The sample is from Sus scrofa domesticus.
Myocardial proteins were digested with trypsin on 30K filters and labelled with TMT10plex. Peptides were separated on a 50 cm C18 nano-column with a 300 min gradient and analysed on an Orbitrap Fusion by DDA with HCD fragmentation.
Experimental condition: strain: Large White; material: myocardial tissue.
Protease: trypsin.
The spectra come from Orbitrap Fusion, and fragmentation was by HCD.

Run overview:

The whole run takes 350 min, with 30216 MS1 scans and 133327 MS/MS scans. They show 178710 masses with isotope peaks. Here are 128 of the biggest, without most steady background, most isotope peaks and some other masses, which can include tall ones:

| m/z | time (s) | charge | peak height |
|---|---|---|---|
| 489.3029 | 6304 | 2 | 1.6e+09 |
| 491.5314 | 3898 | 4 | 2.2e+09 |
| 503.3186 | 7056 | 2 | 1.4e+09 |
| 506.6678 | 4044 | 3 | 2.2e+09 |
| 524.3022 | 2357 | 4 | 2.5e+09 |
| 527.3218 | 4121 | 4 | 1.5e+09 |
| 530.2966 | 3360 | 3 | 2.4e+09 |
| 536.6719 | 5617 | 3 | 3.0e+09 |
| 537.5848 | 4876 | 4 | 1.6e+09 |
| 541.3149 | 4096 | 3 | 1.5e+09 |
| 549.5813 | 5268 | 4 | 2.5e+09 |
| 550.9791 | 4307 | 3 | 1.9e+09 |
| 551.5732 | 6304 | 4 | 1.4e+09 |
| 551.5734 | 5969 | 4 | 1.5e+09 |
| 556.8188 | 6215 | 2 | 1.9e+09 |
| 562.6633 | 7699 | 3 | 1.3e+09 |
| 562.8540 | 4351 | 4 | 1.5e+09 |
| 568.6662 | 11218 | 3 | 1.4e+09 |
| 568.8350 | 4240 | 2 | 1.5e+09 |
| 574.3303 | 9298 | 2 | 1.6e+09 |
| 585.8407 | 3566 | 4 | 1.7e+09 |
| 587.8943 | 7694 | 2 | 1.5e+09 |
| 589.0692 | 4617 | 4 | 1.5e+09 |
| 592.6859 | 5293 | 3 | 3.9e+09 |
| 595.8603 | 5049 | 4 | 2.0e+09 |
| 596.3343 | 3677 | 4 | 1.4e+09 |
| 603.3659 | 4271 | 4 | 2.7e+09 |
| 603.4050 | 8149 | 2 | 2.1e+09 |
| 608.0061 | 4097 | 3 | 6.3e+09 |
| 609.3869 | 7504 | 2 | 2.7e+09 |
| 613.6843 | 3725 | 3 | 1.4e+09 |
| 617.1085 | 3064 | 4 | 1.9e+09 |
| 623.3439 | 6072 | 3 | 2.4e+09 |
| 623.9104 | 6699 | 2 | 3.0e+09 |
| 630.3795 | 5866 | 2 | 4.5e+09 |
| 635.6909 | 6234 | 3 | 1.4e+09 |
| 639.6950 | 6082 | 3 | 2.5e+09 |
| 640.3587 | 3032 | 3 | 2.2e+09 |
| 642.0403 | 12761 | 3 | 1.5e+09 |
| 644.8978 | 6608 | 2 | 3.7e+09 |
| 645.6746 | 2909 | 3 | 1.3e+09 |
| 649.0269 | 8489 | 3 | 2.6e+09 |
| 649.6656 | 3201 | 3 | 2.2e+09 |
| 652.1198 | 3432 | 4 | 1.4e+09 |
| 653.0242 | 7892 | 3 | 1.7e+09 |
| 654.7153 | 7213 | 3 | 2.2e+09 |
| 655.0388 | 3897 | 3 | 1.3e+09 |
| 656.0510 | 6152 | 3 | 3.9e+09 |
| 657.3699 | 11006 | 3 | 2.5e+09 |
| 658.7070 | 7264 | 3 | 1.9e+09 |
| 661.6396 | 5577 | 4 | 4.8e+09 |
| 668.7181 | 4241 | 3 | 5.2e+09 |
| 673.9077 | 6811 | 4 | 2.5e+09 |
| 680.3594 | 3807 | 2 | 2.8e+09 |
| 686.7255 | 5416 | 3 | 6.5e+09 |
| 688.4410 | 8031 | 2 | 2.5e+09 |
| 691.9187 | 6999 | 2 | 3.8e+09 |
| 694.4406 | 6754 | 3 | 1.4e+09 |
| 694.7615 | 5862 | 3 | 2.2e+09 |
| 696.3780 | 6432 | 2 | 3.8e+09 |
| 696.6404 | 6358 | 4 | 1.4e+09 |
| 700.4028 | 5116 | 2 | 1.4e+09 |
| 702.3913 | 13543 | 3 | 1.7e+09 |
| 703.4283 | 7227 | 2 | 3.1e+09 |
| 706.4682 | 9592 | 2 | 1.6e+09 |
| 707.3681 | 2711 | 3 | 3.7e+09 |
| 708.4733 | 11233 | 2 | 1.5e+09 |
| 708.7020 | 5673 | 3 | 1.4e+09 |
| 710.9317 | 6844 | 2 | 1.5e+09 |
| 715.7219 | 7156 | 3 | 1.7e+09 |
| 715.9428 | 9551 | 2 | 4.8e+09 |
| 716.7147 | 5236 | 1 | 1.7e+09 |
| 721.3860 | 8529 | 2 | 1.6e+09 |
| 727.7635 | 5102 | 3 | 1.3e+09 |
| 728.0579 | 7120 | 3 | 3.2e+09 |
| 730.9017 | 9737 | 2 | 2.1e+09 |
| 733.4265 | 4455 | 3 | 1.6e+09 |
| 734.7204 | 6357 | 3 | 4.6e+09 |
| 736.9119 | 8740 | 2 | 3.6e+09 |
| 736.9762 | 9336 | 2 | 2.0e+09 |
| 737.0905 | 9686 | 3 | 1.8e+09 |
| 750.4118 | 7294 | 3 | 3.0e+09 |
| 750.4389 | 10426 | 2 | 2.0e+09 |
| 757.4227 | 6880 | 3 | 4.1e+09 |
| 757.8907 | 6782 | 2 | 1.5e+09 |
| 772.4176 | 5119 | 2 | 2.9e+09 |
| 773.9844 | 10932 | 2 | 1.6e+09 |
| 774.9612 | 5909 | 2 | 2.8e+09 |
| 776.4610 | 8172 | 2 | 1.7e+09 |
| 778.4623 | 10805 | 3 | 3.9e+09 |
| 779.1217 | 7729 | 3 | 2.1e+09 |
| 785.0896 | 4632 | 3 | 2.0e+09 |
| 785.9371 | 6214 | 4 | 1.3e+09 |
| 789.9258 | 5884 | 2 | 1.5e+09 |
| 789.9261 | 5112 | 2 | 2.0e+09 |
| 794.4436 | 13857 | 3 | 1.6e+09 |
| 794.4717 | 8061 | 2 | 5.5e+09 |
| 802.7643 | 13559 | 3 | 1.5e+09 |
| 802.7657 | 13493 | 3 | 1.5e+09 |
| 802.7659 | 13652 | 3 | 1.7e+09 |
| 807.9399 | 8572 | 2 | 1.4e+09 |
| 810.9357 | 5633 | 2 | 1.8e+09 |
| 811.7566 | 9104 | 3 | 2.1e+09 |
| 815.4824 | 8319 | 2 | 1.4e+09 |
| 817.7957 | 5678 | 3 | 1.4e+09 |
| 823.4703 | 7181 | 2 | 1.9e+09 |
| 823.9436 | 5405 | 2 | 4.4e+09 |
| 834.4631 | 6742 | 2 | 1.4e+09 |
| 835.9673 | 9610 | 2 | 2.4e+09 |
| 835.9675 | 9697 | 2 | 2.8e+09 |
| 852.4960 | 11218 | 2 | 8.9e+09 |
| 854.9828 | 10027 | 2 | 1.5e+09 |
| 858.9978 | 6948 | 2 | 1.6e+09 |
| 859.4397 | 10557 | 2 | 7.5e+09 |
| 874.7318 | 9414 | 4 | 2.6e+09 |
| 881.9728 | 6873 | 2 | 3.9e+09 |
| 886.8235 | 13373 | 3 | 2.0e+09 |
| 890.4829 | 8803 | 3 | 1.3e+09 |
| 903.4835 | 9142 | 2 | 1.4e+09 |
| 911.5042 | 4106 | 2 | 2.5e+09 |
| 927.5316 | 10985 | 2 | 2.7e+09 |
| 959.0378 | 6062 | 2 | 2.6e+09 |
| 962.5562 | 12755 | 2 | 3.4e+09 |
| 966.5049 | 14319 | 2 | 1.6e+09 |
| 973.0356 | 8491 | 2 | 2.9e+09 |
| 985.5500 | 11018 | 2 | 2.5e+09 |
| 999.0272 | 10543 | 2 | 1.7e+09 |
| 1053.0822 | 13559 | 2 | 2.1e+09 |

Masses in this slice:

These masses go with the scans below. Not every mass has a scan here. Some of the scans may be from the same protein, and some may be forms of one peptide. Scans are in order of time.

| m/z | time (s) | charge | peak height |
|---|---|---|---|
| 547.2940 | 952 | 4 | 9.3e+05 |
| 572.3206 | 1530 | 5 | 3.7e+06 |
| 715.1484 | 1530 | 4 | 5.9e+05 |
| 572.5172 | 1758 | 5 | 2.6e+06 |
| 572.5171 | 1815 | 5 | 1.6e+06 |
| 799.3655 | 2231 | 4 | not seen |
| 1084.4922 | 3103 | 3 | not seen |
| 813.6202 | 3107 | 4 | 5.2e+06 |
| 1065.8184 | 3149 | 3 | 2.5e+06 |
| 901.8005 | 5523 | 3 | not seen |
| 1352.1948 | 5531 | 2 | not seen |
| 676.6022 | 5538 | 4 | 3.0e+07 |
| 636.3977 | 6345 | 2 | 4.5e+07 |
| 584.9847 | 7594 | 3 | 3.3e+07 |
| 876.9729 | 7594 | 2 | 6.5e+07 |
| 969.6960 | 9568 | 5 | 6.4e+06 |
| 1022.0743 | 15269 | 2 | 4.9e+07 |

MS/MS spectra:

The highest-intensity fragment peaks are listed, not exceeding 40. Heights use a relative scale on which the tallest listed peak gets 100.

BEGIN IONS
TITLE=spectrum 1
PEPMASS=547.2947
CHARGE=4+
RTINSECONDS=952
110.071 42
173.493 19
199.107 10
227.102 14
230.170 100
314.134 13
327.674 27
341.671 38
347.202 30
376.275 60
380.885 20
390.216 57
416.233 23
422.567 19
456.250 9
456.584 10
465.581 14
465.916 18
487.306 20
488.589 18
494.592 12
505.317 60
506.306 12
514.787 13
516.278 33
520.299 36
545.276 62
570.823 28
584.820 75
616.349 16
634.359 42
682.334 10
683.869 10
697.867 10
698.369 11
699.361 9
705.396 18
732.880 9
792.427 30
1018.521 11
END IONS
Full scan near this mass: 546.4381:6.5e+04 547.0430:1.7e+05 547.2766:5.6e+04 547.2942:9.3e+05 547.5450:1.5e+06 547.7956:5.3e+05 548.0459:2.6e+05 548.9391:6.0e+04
Assignments: y1 (376.275), y2 (505.317), y3 (634.359), y4 (705.396), y5 (792.427), y7 (1018.521), b2 (416.233), b3 (545.276), b4 (682.334), b4^2+ (341.671), b5^2+ (520.299), b5^3+ (347.202), b6^2+ (584.820), b6^3+ (390.216), b7^3+ (422.567), b8^2+ (697.867), b8^3+ (465.581), b9^3+ (494.592), y2-H2O (487.306), y3-H2O (616.349), int. EP-CO (199.107), int. EP (227.102), int. PES (314.134), immonium H (110.071), intact tag (230.170), b8^3+ isotope (465.916), b8^2+ isotope (698.369)
Possible sequences:
1. (tmt)-GEEHK(tmt)EPESAEEK(tmt) (99%)

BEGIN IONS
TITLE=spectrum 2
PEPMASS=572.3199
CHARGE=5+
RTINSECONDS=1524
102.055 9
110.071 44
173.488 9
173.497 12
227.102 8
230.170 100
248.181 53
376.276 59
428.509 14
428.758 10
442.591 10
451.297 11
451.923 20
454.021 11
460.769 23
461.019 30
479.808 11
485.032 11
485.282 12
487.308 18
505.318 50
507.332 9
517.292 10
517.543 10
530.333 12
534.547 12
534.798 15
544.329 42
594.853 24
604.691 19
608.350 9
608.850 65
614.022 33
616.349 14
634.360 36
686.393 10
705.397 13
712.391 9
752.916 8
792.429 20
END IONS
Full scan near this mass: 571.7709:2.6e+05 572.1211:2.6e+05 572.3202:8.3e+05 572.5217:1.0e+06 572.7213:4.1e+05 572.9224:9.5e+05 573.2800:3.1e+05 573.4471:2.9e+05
Against scan 1, this peptide measures about 671.41 Da heavier. Recurring here: scan 1's y1, y2, y3, y4 and y5. Moved by the same mass, divided by the ion's charge: that scan's b6^3+ to 614.022 (b10^3+ here).
Assignments: y1 (376.276), y2 (505.318), y3 (634.360), y4 (705.397), y5 (792.429), y9^2+ (752.916), b3 (544.329), b4^2+ (451.297), b5^2+ (479.808), b7^2+ (608.850), b8^3+ (451.923), b10^3+ (614.022), y2-H2O (487.308), y3-H2O (616.349), int. EP (227.102), immonium E (102.055), immonium H (110.071), intact tag (230.170)
Possible sequences:
1. (tmt)-INSK(tmt)GEEHK(tmt)EPESAEEK(tmt) (99%)

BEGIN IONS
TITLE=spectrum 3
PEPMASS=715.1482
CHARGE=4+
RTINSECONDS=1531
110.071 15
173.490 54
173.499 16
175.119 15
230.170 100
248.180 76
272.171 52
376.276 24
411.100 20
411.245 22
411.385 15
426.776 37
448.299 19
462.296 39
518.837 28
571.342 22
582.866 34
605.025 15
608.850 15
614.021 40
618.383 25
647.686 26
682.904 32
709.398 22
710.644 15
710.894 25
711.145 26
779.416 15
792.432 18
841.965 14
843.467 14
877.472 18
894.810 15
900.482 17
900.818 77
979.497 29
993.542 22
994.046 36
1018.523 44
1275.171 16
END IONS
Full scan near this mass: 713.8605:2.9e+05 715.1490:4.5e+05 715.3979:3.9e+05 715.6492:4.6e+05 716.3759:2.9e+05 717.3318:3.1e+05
The same neutral mass as scan 2, in a different charge state and at about the same time. Recurring here: that scan's b7^2+, b10^3+, y1 and y5.
Assignments: y1 (376.276), y5 (792.432), y7 (1018.523), b7^2+ (608.850), b10^3+ (614.021), precursor-H2O^4+ (710.644), precursor-NH3^4+ (710.894), immonium H (110.071), intact tag (230.170), precursor-NH3^4+ isotope (711.145)
Possible sequences:
1. (tmt)-INSK(tmt)GEEHK(tmt)EPESAEEK(tmt) (90%)

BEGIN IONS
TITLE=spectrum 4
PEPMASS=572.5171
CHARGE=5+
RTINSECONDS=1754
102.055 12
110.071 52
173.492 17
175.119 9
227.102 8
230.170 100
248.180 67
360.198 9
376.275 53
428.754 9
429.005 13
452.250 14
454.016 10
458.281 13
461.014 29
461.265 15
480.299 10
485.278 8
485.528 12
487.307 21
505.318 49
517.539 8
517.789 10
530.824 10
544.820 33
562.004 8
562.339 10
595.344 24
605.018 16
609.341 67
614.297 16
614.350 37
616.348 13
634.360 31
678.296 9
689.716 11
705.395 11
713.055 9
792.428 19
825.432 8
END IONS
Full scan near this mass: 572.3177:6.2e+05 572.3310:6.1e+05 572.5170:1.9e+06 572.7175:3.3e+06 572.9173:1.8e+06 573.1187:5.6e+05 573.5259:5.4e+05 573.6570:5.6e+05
Compared with scan 3, this peptide measures about 0.99 Da heavier. The peaks in common include that scan's y1 and y5. Moved by the same mass, divided by the ion's charge: that scan's b7^2+ to 609.341, b10^3+ to 614.350.
Assignments: y1 (376.275), y2 (505.318), y3 (634.360), y4 (705.395), y5 (792.428), b2 (458.281), b5^2+ (480.299), b6^2+ (544.820), b7^2+ (609.341), b8^3+ (452.250), b10^3+ (614.350), b12^3+ (689.716), y2-H2O (487.307), y3-H2O (616.348), int. EP (227.102), immonium E (102.055), immonium H (110.071), intact tag (230.170)
Possible sequences:
1. (tmt)-IN(deam)SK(tmt)GEEHK(tmt)EPESAEEK(tmt) (95%)

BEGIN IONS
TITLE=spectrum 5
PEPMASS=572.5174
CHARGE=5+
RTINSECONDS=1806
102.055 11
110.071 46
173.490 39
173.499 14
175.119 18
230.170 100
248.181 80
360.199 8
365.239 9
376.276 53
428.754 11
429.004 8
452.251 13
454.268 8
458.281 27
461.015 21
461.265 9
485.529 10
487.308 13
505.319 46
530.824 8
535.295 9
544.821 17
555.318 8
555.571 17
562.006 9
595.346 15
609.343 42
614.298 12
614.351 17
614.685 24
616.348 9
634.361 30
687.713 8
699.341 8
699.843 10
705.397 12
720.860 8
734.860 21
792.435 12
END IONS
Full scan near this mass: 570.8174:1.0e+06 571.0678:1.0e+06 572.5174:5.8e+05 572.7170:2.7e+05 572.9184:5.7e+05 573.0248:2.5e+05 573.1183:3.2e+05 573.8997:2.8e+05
Same precursor as scan 4. Shared peaks include scan 4's b7^2+, b8^3+, b10^3+, y1, y2, y3, y4 and y5.
Assignments: y1 (376.276), y2 (505.319), y3 (634.361), y4 (705.397), y5 (792.435), b2 (458.281), b6^2+ (544.821), b7^2+ (609.343), b8^3+ (452.251), b10^3+ (614.351), y2-H2O (487.308), y3-H2O (616.348), immonium E (102.055), immonium H (110.071), intact tag (230.170), b10^3+ isotope (614.685)
Possible sequences:
1. (tmt)-IN(deam)SK(tmt)GEEHK(tmt)EPESAEEK(tmt) (95%)

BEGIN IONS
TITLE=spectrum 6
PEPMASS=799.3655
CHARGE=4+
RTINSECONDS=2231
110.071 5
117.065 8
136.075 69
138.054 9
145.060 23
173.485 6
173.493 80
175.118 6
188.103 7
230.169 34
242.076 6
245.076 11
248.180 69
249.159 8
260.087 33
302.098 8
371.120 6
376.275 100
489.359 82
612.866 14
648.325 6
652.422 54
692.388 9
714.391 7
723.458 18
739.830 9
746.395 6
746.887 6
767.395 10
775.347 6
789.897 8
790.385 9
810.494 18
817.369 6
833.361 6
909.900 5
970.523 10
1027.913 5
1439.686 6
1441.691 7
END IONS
Assignments: y1 (376.275), y2 (489.359), y3 (652.422), y4 (723.458), y5 (810.494), y6 (970.523), int. DE (245.076), int. GDE (302.098), immonium H (110.071), immonium Y (136.075), intact tag (230.169)
Possible sequences:
1. (tmt)-SGDEGEYTC(cam)TASNEHGQATC(cam)SAYLK(tmt) (90%)

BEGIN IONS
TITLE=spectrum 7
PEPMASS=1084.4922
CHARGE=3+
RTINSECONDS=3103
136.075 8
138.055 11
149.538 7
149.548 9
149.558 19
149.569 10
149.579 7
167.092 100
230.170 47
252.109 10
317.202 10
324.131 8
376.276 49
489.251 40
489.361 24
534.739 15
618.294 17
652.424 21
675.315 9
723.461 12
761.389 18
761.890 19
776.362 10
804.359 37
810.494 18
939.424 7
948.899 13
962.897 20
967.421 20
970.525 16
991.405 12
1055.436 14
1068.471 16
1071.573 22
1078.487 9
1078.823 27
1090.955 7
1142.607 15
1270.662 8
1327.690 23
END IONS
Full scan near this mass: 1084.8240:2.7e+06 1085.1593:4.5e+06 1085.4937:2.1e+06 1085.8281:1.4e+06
Relative to scan 6, this peptide measures about 57.02 Da heavier. The peaks in common include that scan's y1, y2, y3, y4, y5 and y6.
Assignments: y1 (376.276), y2 (489.361), y3 (652.424), y4 (723.461), y5 (810.494), y6 (970.525), y7 (1071.573), y8 (1142.607), y9 (1270.662), y10 (1327.690), y11^2+ (761.389), b1 (317.202), b3 (489.251), b4 (618.294), b5 (675.315), b6 (804.359), b7 (967.421), b8 (1068.471), b15^2+ (962.897), b16^2+ (991.405), b17^2+ (1055.436), b18^2+ (1090.955), a6 (776.362), a7 (939.424), precursor-H2O^3+ (1078.487), precursor-NH3^3+ (1078.823), int. H(cam)G (252.109), int. EH(cam) (324.131), immonium Y (136.075), intact tag (230.170), y11^2+ isotope (761.890)
Possible sequences:
1. (tmt)-SGDEGEYTC(cam)TASNEH(cam)GQATC(cam)SAYLK(tmt) (90%)

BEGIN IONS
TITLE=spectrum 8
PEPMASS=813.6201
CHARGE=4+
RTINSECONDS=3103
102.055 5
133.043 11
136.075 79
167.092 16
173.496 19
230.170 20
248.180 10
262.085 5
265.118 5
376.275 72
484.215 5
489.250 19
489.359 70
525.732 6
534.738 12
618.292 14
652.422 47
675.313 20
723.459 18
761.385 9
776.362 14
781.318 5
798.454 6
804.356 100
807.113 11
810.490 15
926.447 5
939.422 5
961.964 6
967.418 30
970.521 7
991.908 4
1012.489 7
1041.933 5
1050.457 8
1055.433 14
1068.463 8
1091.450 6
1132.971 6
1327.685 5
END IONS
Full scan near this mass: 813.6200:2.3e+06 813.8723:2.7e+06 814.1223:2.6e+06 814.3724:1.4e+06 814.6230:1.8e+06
Same neutral mass as scan 7, at another charge and at about the same time. The peaks in common include scan 7's y1, y2, y3, y4, y5, y6, y10 and y11^2+.
Assignments: y1 (376.275), y2 (489.359), y3 (652.422), y4 (723.459), y5 (810.490), y6 (970.521), y10 (1327.685), y11^2+ (761.385), y14^2+ (926.447), y15^2+ (961.964), y16^2+ (1012.489), b3 (489.250), b4 (618.292), b5 (675.313), b6 (804.356), b7 (967.418), b8 (1068.463), b17^2+ (1055.433), b8-H2O (1050.457), b19-NH3^2+ (1132.971), a6 (776.362), a7 (939.422), int. TC(cam) (262.085), int. YT (265.118), immonium E (102.055), immonium C(cam) (133.043), immonium Y (136.075), intact tag (230.170)
Possible sequences:
1. (tmt)-SGDEGEYTC(cam)TASNEH(cam)GQATC(cam)SAYLK(tmt) (75%)

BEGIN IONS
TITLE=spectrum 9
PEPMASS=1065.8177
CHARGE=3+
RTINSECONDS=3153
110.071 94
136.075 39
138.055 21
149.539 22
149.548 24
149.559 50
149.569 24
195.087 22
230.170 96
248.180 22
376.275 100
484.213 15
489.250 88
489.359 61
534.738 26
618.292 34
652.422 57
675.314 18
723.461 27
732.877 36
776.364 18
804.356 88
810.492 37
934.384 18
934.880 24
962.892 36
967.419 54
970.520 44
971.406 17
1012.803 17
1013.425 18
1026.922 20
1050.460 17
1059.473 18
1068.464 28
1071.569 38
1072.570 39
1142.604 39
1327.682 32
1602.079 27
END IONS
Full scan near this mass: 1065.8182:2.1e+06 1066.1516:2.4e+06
Assignments: y1 (376.275), y2 (489.359), y3 (652.422), y4 (723.461), y5 (810.492), y6 (970.520), y7 (1071.569), y8 (1142.604), y10 (1327.682), y11^2+ (732.877), b3 (489.250), b4 (618.292), b5 (675.314), b6 (804.356), b7 (967.419), b8 (1068.464), b15^2+ (934.384), b16^2+ (962.892), b17^2+ (1026.922), b8-H2O (1050.460), a6 (776.364), precursor-H2O^3+ (1059.473), int. HG (195.087), immonium H (110.071), immonium Y (136.075), intact tag (230.170), b15^2+ isotope (934.880), y7 isotope (1072.570)
Possible sequences:
1. (tmt)-SGDEGEYTC(cam)TASNEHGQATC(cam)SAYLK(tmt) with an M+1 precursor (99%)

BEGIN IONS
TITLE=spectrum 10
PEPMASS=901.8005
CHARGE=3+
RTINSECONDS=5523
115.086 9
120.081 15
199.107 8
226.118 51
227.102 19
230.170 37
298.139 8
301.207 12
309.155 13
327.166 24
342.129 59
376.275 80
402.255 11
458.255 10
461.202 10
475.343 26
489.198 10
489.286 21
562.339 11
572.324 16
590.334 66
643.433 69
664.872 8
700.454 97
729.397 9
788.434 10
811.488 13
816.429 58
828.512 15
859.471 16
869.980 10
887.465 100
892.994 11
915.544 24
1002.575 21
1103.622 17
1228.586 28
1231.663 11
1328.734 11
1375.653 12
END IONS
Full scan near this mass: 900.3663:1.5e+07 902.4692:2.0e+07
Assignments: y1 (376.275), y2 (475.343), y4 (643.433), y5 (700.454), y6 (828.512), y7 (915.544), y8 (1002.575), y9 (1103.622), y11 (1328.734), y11^2+ (664.872), b1 (301.207), b2 (402.255), b3 (489.286), b4 (590.334), b6 (816.429), b7 (887.465), b10 (1228.586), b11 (1375.653), y6-NH3 (811.488), y12-H2O^2+ (729.397), b4-H2O (572.324), a4 (562.339), a6 (788.434), a7 (859.471), int. TP (199.107), int. PQ (226.118), int. PE (227.102), int. PEA (298.139), int. PQT-H2O (309.155), int. PQT (327.166), int. PED (342.129), int. PEDF (489.198), immonium F (120.081), intact tag (230.170)
Possible sequences:
1. (tmt)-ATSTPEAPEDFPQTSSQGPAVK(tmt) (99%)

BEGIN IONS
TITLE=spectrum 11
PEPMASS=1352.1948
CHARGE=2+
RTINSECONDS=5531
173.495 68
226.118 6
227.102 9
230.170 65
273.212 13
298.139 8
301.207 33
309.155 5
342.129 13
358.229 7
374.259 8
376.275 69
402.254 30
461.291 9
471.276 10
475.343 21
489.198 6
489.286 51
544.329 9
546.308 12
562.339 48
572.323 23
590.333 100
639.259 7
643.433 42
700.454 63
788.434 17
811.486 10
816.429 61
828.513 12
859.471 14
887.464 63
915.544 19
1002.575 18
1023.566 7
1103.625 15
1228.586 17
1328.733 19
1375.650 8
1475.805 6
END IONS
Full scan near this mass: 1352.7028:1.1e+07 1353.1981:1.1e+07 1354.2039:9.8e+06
The same neutral mass as scan 10, in a different charge state and at about the same time. Recurring here: that scan's y2, y4, y5, y6, y7, y8, y9 and y11.
Assignments: y1 (376.275), y2 (475.343), y4 (643.433), y5 (700.454), y6 (828.513), y7 (915.544), y8 (1002.575), y9 (1103.625), y11 (1328.733), y12 (1475.805), b1 (301.207), b2 (402.254), b3 (489.286), b4 (590.333), b6 (816.429), b7 (887.464), b10 (1228.586), b11 (1375.650), y6-NH3 (811.486), b3-H2O (471.276), b4-H2O (572.323), a1 (273.212), a2 (374.259), a3 (461.291), a4 (562.339), a6 (788.434), a7 (859.471), int. PQ (226.118), int. PE (227.102), int. PEA (298.139), int. PED (342.129), int. PEDF (489.198), int. PEAPED (639.259), intact tag (230.170)
Possible sequences:
1. (tmt)-ATSTPEAPEDFPQTSSQGPAVK(tmt) (99%)

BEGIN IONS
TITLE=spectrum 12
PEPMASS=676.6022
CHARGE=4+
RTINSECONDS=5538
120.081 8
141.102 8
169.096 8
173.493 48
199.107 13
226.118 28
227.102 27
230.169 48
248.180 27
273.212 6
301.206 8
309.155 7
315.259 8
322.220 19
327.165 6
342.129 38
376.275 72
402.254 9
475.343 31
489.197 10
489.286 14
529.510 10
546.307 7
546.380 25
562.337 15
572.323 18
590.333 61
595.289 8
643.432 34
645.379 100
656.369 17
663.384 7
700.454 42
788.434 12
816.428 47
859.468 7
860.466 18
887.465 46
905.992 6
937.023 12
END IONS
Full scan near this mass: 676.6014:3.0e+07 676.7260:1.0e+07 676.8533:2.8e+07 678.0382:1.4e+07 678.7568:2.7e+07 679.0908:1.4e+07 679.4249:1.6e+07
Same neutral mass as scan 10, at another charge and at about the same time. Shared peaks include that scan's b3, b4, b6, b7, y1, y2, y4 and y5.
Assignments: y1 (376.275), y2 (475.343), y3 (546.380), y4 (643.432), y4^2+ (322.220), y5 (700.454), b1 (301.206), b2 (402.254), b3 (489.286), b4 (590.333), b6 (816.428), b7 (887.465), b4-H2O (572.323), a1 (273.212), a4 (562.337), a6 (788.434), a7 (859.468), int. AP-CO (141.102), int. AP (169.096), int. TP (199.107), int. PQ (226.118), int. PE (227.102), int. PQT-H2O (309.155), int. PQT (327.165), int. PED (342.129), int. PEDF (489.197), immonium F (120.081), intact tag (230.169)
Possible sequences:
1. (tmt)-ATSTPEAPEDFPQTSSQGPAVK(tmt) (99%)

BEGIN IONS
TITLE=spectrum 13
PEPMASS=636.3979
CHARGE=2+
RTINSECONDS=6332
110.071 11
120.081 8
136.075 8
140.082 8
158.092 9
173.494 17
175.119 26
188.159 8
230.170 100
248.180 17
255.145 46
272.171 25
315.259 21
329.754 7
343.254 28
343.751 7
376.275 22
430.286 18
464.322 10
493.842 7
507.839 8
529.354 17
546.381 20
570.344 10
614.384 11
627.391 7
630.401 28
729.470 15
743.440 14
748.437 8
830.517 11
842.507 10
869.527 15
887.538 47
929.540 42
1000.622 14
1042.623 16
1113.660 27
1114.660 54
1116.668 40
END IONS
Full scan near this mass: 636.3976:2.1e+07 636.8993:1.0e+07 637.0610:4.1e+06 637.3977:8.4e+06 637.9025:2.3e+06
Assignments: y1 (175.119), y2 (272.171), y7 (743.440), y8 (842.507), y9 (929.540), b1 (343.254), b2 (430.286), b3 (529.354), b4 (630.401), b5 (729.470), b6 (830.517), b7 (887.538), b8 (1000.622), y1-NH3 (158.092), y2-NH3 (255.145), b7-H2O (869.527), a1 (315.259), precursor-H2O^2+ (627.391), intact tag (230.170)
Possible sequences:
1. (tmt)-LSVTVTGIPR (99%)

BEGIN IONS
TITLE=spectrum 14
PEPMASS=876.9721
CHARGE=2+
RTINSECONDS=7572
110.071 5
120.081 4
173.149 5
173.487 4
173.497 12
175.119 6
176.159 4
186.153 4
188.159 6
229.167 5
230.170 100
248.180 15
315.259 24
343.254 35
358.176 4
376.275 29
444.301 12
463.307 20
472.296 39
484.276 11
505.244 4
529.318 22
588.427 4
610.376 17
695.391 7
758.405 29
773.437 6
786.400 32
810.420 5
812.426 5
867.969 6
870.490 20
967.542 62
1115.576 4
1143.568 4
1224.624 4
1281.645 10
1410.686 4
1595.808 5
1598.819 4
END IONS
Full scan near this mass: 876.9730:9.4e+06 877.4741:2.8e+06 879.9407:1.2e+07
Assignments: y1 (376.275), y2 (463.307), y3 (610.376), y4 (773.437), y5 (870.490), y6 (967.542), y6^2+ (484.276), y8 (1224.624), y9 (1281.645), y10 (1410.686), b1 (343.254), b2 (472.296), b3 (529.318), b5 (786.400), b8 (1143.568), a1 (315.259), a2 (444.301), a5 (758.405), a8 (1115.576), precursor-H2O^2+ (867.969), int. PPY (358.176), int. PPYF (505.244), immonium F (120.081), intact tag (230.170)
Possible sequences:
1. (tmt)-LEGPC(cam)PPYFSK(tmt) (99%)

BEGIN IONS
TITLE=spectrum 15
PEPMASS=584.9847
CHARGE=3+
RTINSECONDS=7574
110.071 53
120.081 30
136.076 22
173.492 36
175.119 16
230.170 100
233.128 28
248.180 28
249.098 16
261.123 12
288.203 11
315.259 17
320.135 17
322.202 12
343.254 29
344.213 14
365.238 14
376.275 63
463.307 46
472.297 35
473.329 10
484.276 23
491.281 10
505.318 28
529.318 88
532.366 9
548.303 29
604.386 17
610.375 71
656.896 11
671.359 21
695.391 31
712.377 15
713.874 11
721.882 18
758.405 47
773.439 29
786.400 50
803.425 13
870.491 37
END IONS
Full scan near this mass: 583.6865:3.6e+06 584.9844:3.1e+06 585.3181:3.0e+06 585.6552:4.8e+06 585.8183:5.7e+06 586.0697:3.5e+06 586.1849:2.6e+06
The same neutral mass as scan 14, at another charge and at about the same time. The peaks in common include scan 14's b3, b5, y1, y2, y3, y4, y5 and y6^2+.
Assignments: y1 (376.275), y2 (463.307), y3 (610.375), y4 (773.439), y5 (870.491), y6^2+ (484.276), b1 (343.254), b2 (472.297), b3 (529.318), b5 (786.400), a1 (315.259), a5 (758.405), int. PY-CO (233.128), int. PY (261.123), immonium F (120.081), immonium Y (136.076), intact tag (230.170)
Possible sequences:
1. (tmt)-LEGPC(cam)PPYFSK(tmt) (99%)

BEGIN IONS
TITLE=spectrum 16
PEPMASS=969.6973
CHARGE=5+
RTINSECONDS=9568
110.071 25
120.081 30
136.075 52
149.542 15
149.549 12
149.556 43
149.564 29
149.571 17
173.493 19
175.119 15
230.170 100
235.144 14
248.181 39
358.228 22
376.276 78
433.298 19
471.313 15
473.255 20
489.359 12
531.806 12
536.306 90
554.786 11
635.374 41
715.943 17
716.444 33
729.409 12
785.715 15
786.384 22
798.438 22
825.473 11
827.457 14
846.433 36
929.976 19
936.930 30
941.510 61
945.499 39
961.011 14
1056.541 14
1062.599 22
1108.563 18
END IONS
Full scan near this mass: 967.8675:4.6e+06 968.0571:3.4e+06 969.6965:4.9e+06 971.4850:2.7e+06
Assignments: y1 (376.276), y2 (536.306), y3 (635.374), y4 (798.438), y12^2+ (941.510), b1 (358.228), b2 (471.313), b5 (846.433), b6 (945.499), b7 (1108.563), b13^2+ (929.976), immonium H (110.071), immonium F (120.081), immonium Y (136.075), intact tag (230.170)
Possible sequences:
1. (tmt)-QLC(cam)TNVYYTVIHHPDGSGTFIVNDPQK(tmt)EDSGLYVC(cam)K(tmt) with an M+2 precursor (85%)

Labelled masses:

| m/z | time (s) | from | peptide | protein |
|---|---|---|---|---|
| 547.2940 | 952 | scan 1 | (tmt)-GEEHK(tmt)EPESAEEK(tmt) | Titin (A0A8D1CN76) |
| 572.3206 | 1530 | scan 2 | (tmt)-INSK(tmt)GEEHK(tmt)EPESAEEK(tmt) | Titin (A0A8D1CN76) |
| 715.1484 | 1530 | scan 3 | (tmt)-INSK(tmt)GEEHK(tmt)EPESAEEK(tmt) | Titin (A0A8D1CN76) |
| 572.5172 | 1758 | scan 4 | (tmt)-IN(deam)SK(tmt)GEEHK(tmt)EPESAEEK(tmt) | Titin (A0A8D1CN76) |
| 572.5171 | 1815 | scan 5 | (tmt)-IN(deam)SK(tmt)GEEHK(tmt)EPESAEEK(tmt) | Titin (A0A8D1CN76) |
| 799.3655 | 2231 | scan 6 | (tmt)-SGDEGEYTC(cam)TASNEHGQATC(cam)SAYLK(tmt) | Titin (A0A8D1CN76) |
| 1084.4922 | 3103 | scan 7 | (tmt)-SGDEGEYTC(cam)TASNEH(cam)GQATC(cam)SAYLK(tmt) | Titin (A0A8D1CN76) |
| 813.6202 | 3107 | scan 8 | (tmt)-SGDEGEYTC(cam)TASNEH(cam)GQATC(cam)SAYLK(tmt) (uncertain) | Titin (A0A8D1CN76), if the peptide is right |
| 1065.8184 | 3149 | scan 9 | (tmt)-SGDEGEYTC(cam)TASNEHGQATC(cam)SAYLK(tmt) with an M+1 precursor | Titin (A0A8D1CN76) |
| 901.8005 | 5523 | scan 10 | (tmt)-ATSTPEAPEDFPQTSSQGPAVK(tmt) | Titin (A0A8D1CN76) |
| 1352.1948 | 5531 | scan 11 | (tmt)-ATSTPEAPEDFPQTSSQGPAVK(tmt) | Titin (A0A8D1CN76) |
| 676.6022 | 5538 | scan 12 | (tmt)-ATSTPEAPEDFPQTSSQGPAVK(tmt) | Titin (A0A8D1CN76) |
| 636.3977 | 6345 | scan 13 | (tmt)-LSVTVTGIPR | Titin (A0A8D1CN76) |
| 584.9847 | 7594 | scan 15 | (tmt)-LEGPC(cam)PPYFSK(tmt) | Titin (A0A8D1CN76) |
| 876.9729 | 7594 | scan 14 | (tmt)-LEGPC(cam)PPYFSK(tmt) | Titin (A0A8D1CN76) |
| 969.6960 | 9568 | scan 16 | (tmt)-QLC(cam)TNVYYTVIHHPDGSGTFIVNDPQK(tmt)EDSGLYVC(cam)K(tmt) with an M+2 precursor | Titin (A0A8D1CN76) |
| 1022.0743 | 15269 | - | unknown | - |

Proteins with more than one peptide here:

- Scans 1, 2, 3, 4, 5, 6, 7, 9, 10, 11, 12, 13, 14, 15 and 16: 7 peptides of Titin (A0A8D1CN76). These scans cover residues 3584-3593, 3629-3670, 3675-3685, 3720-3755 and 3785-3806 of its 27023 residues. Scan 8 may belong here too.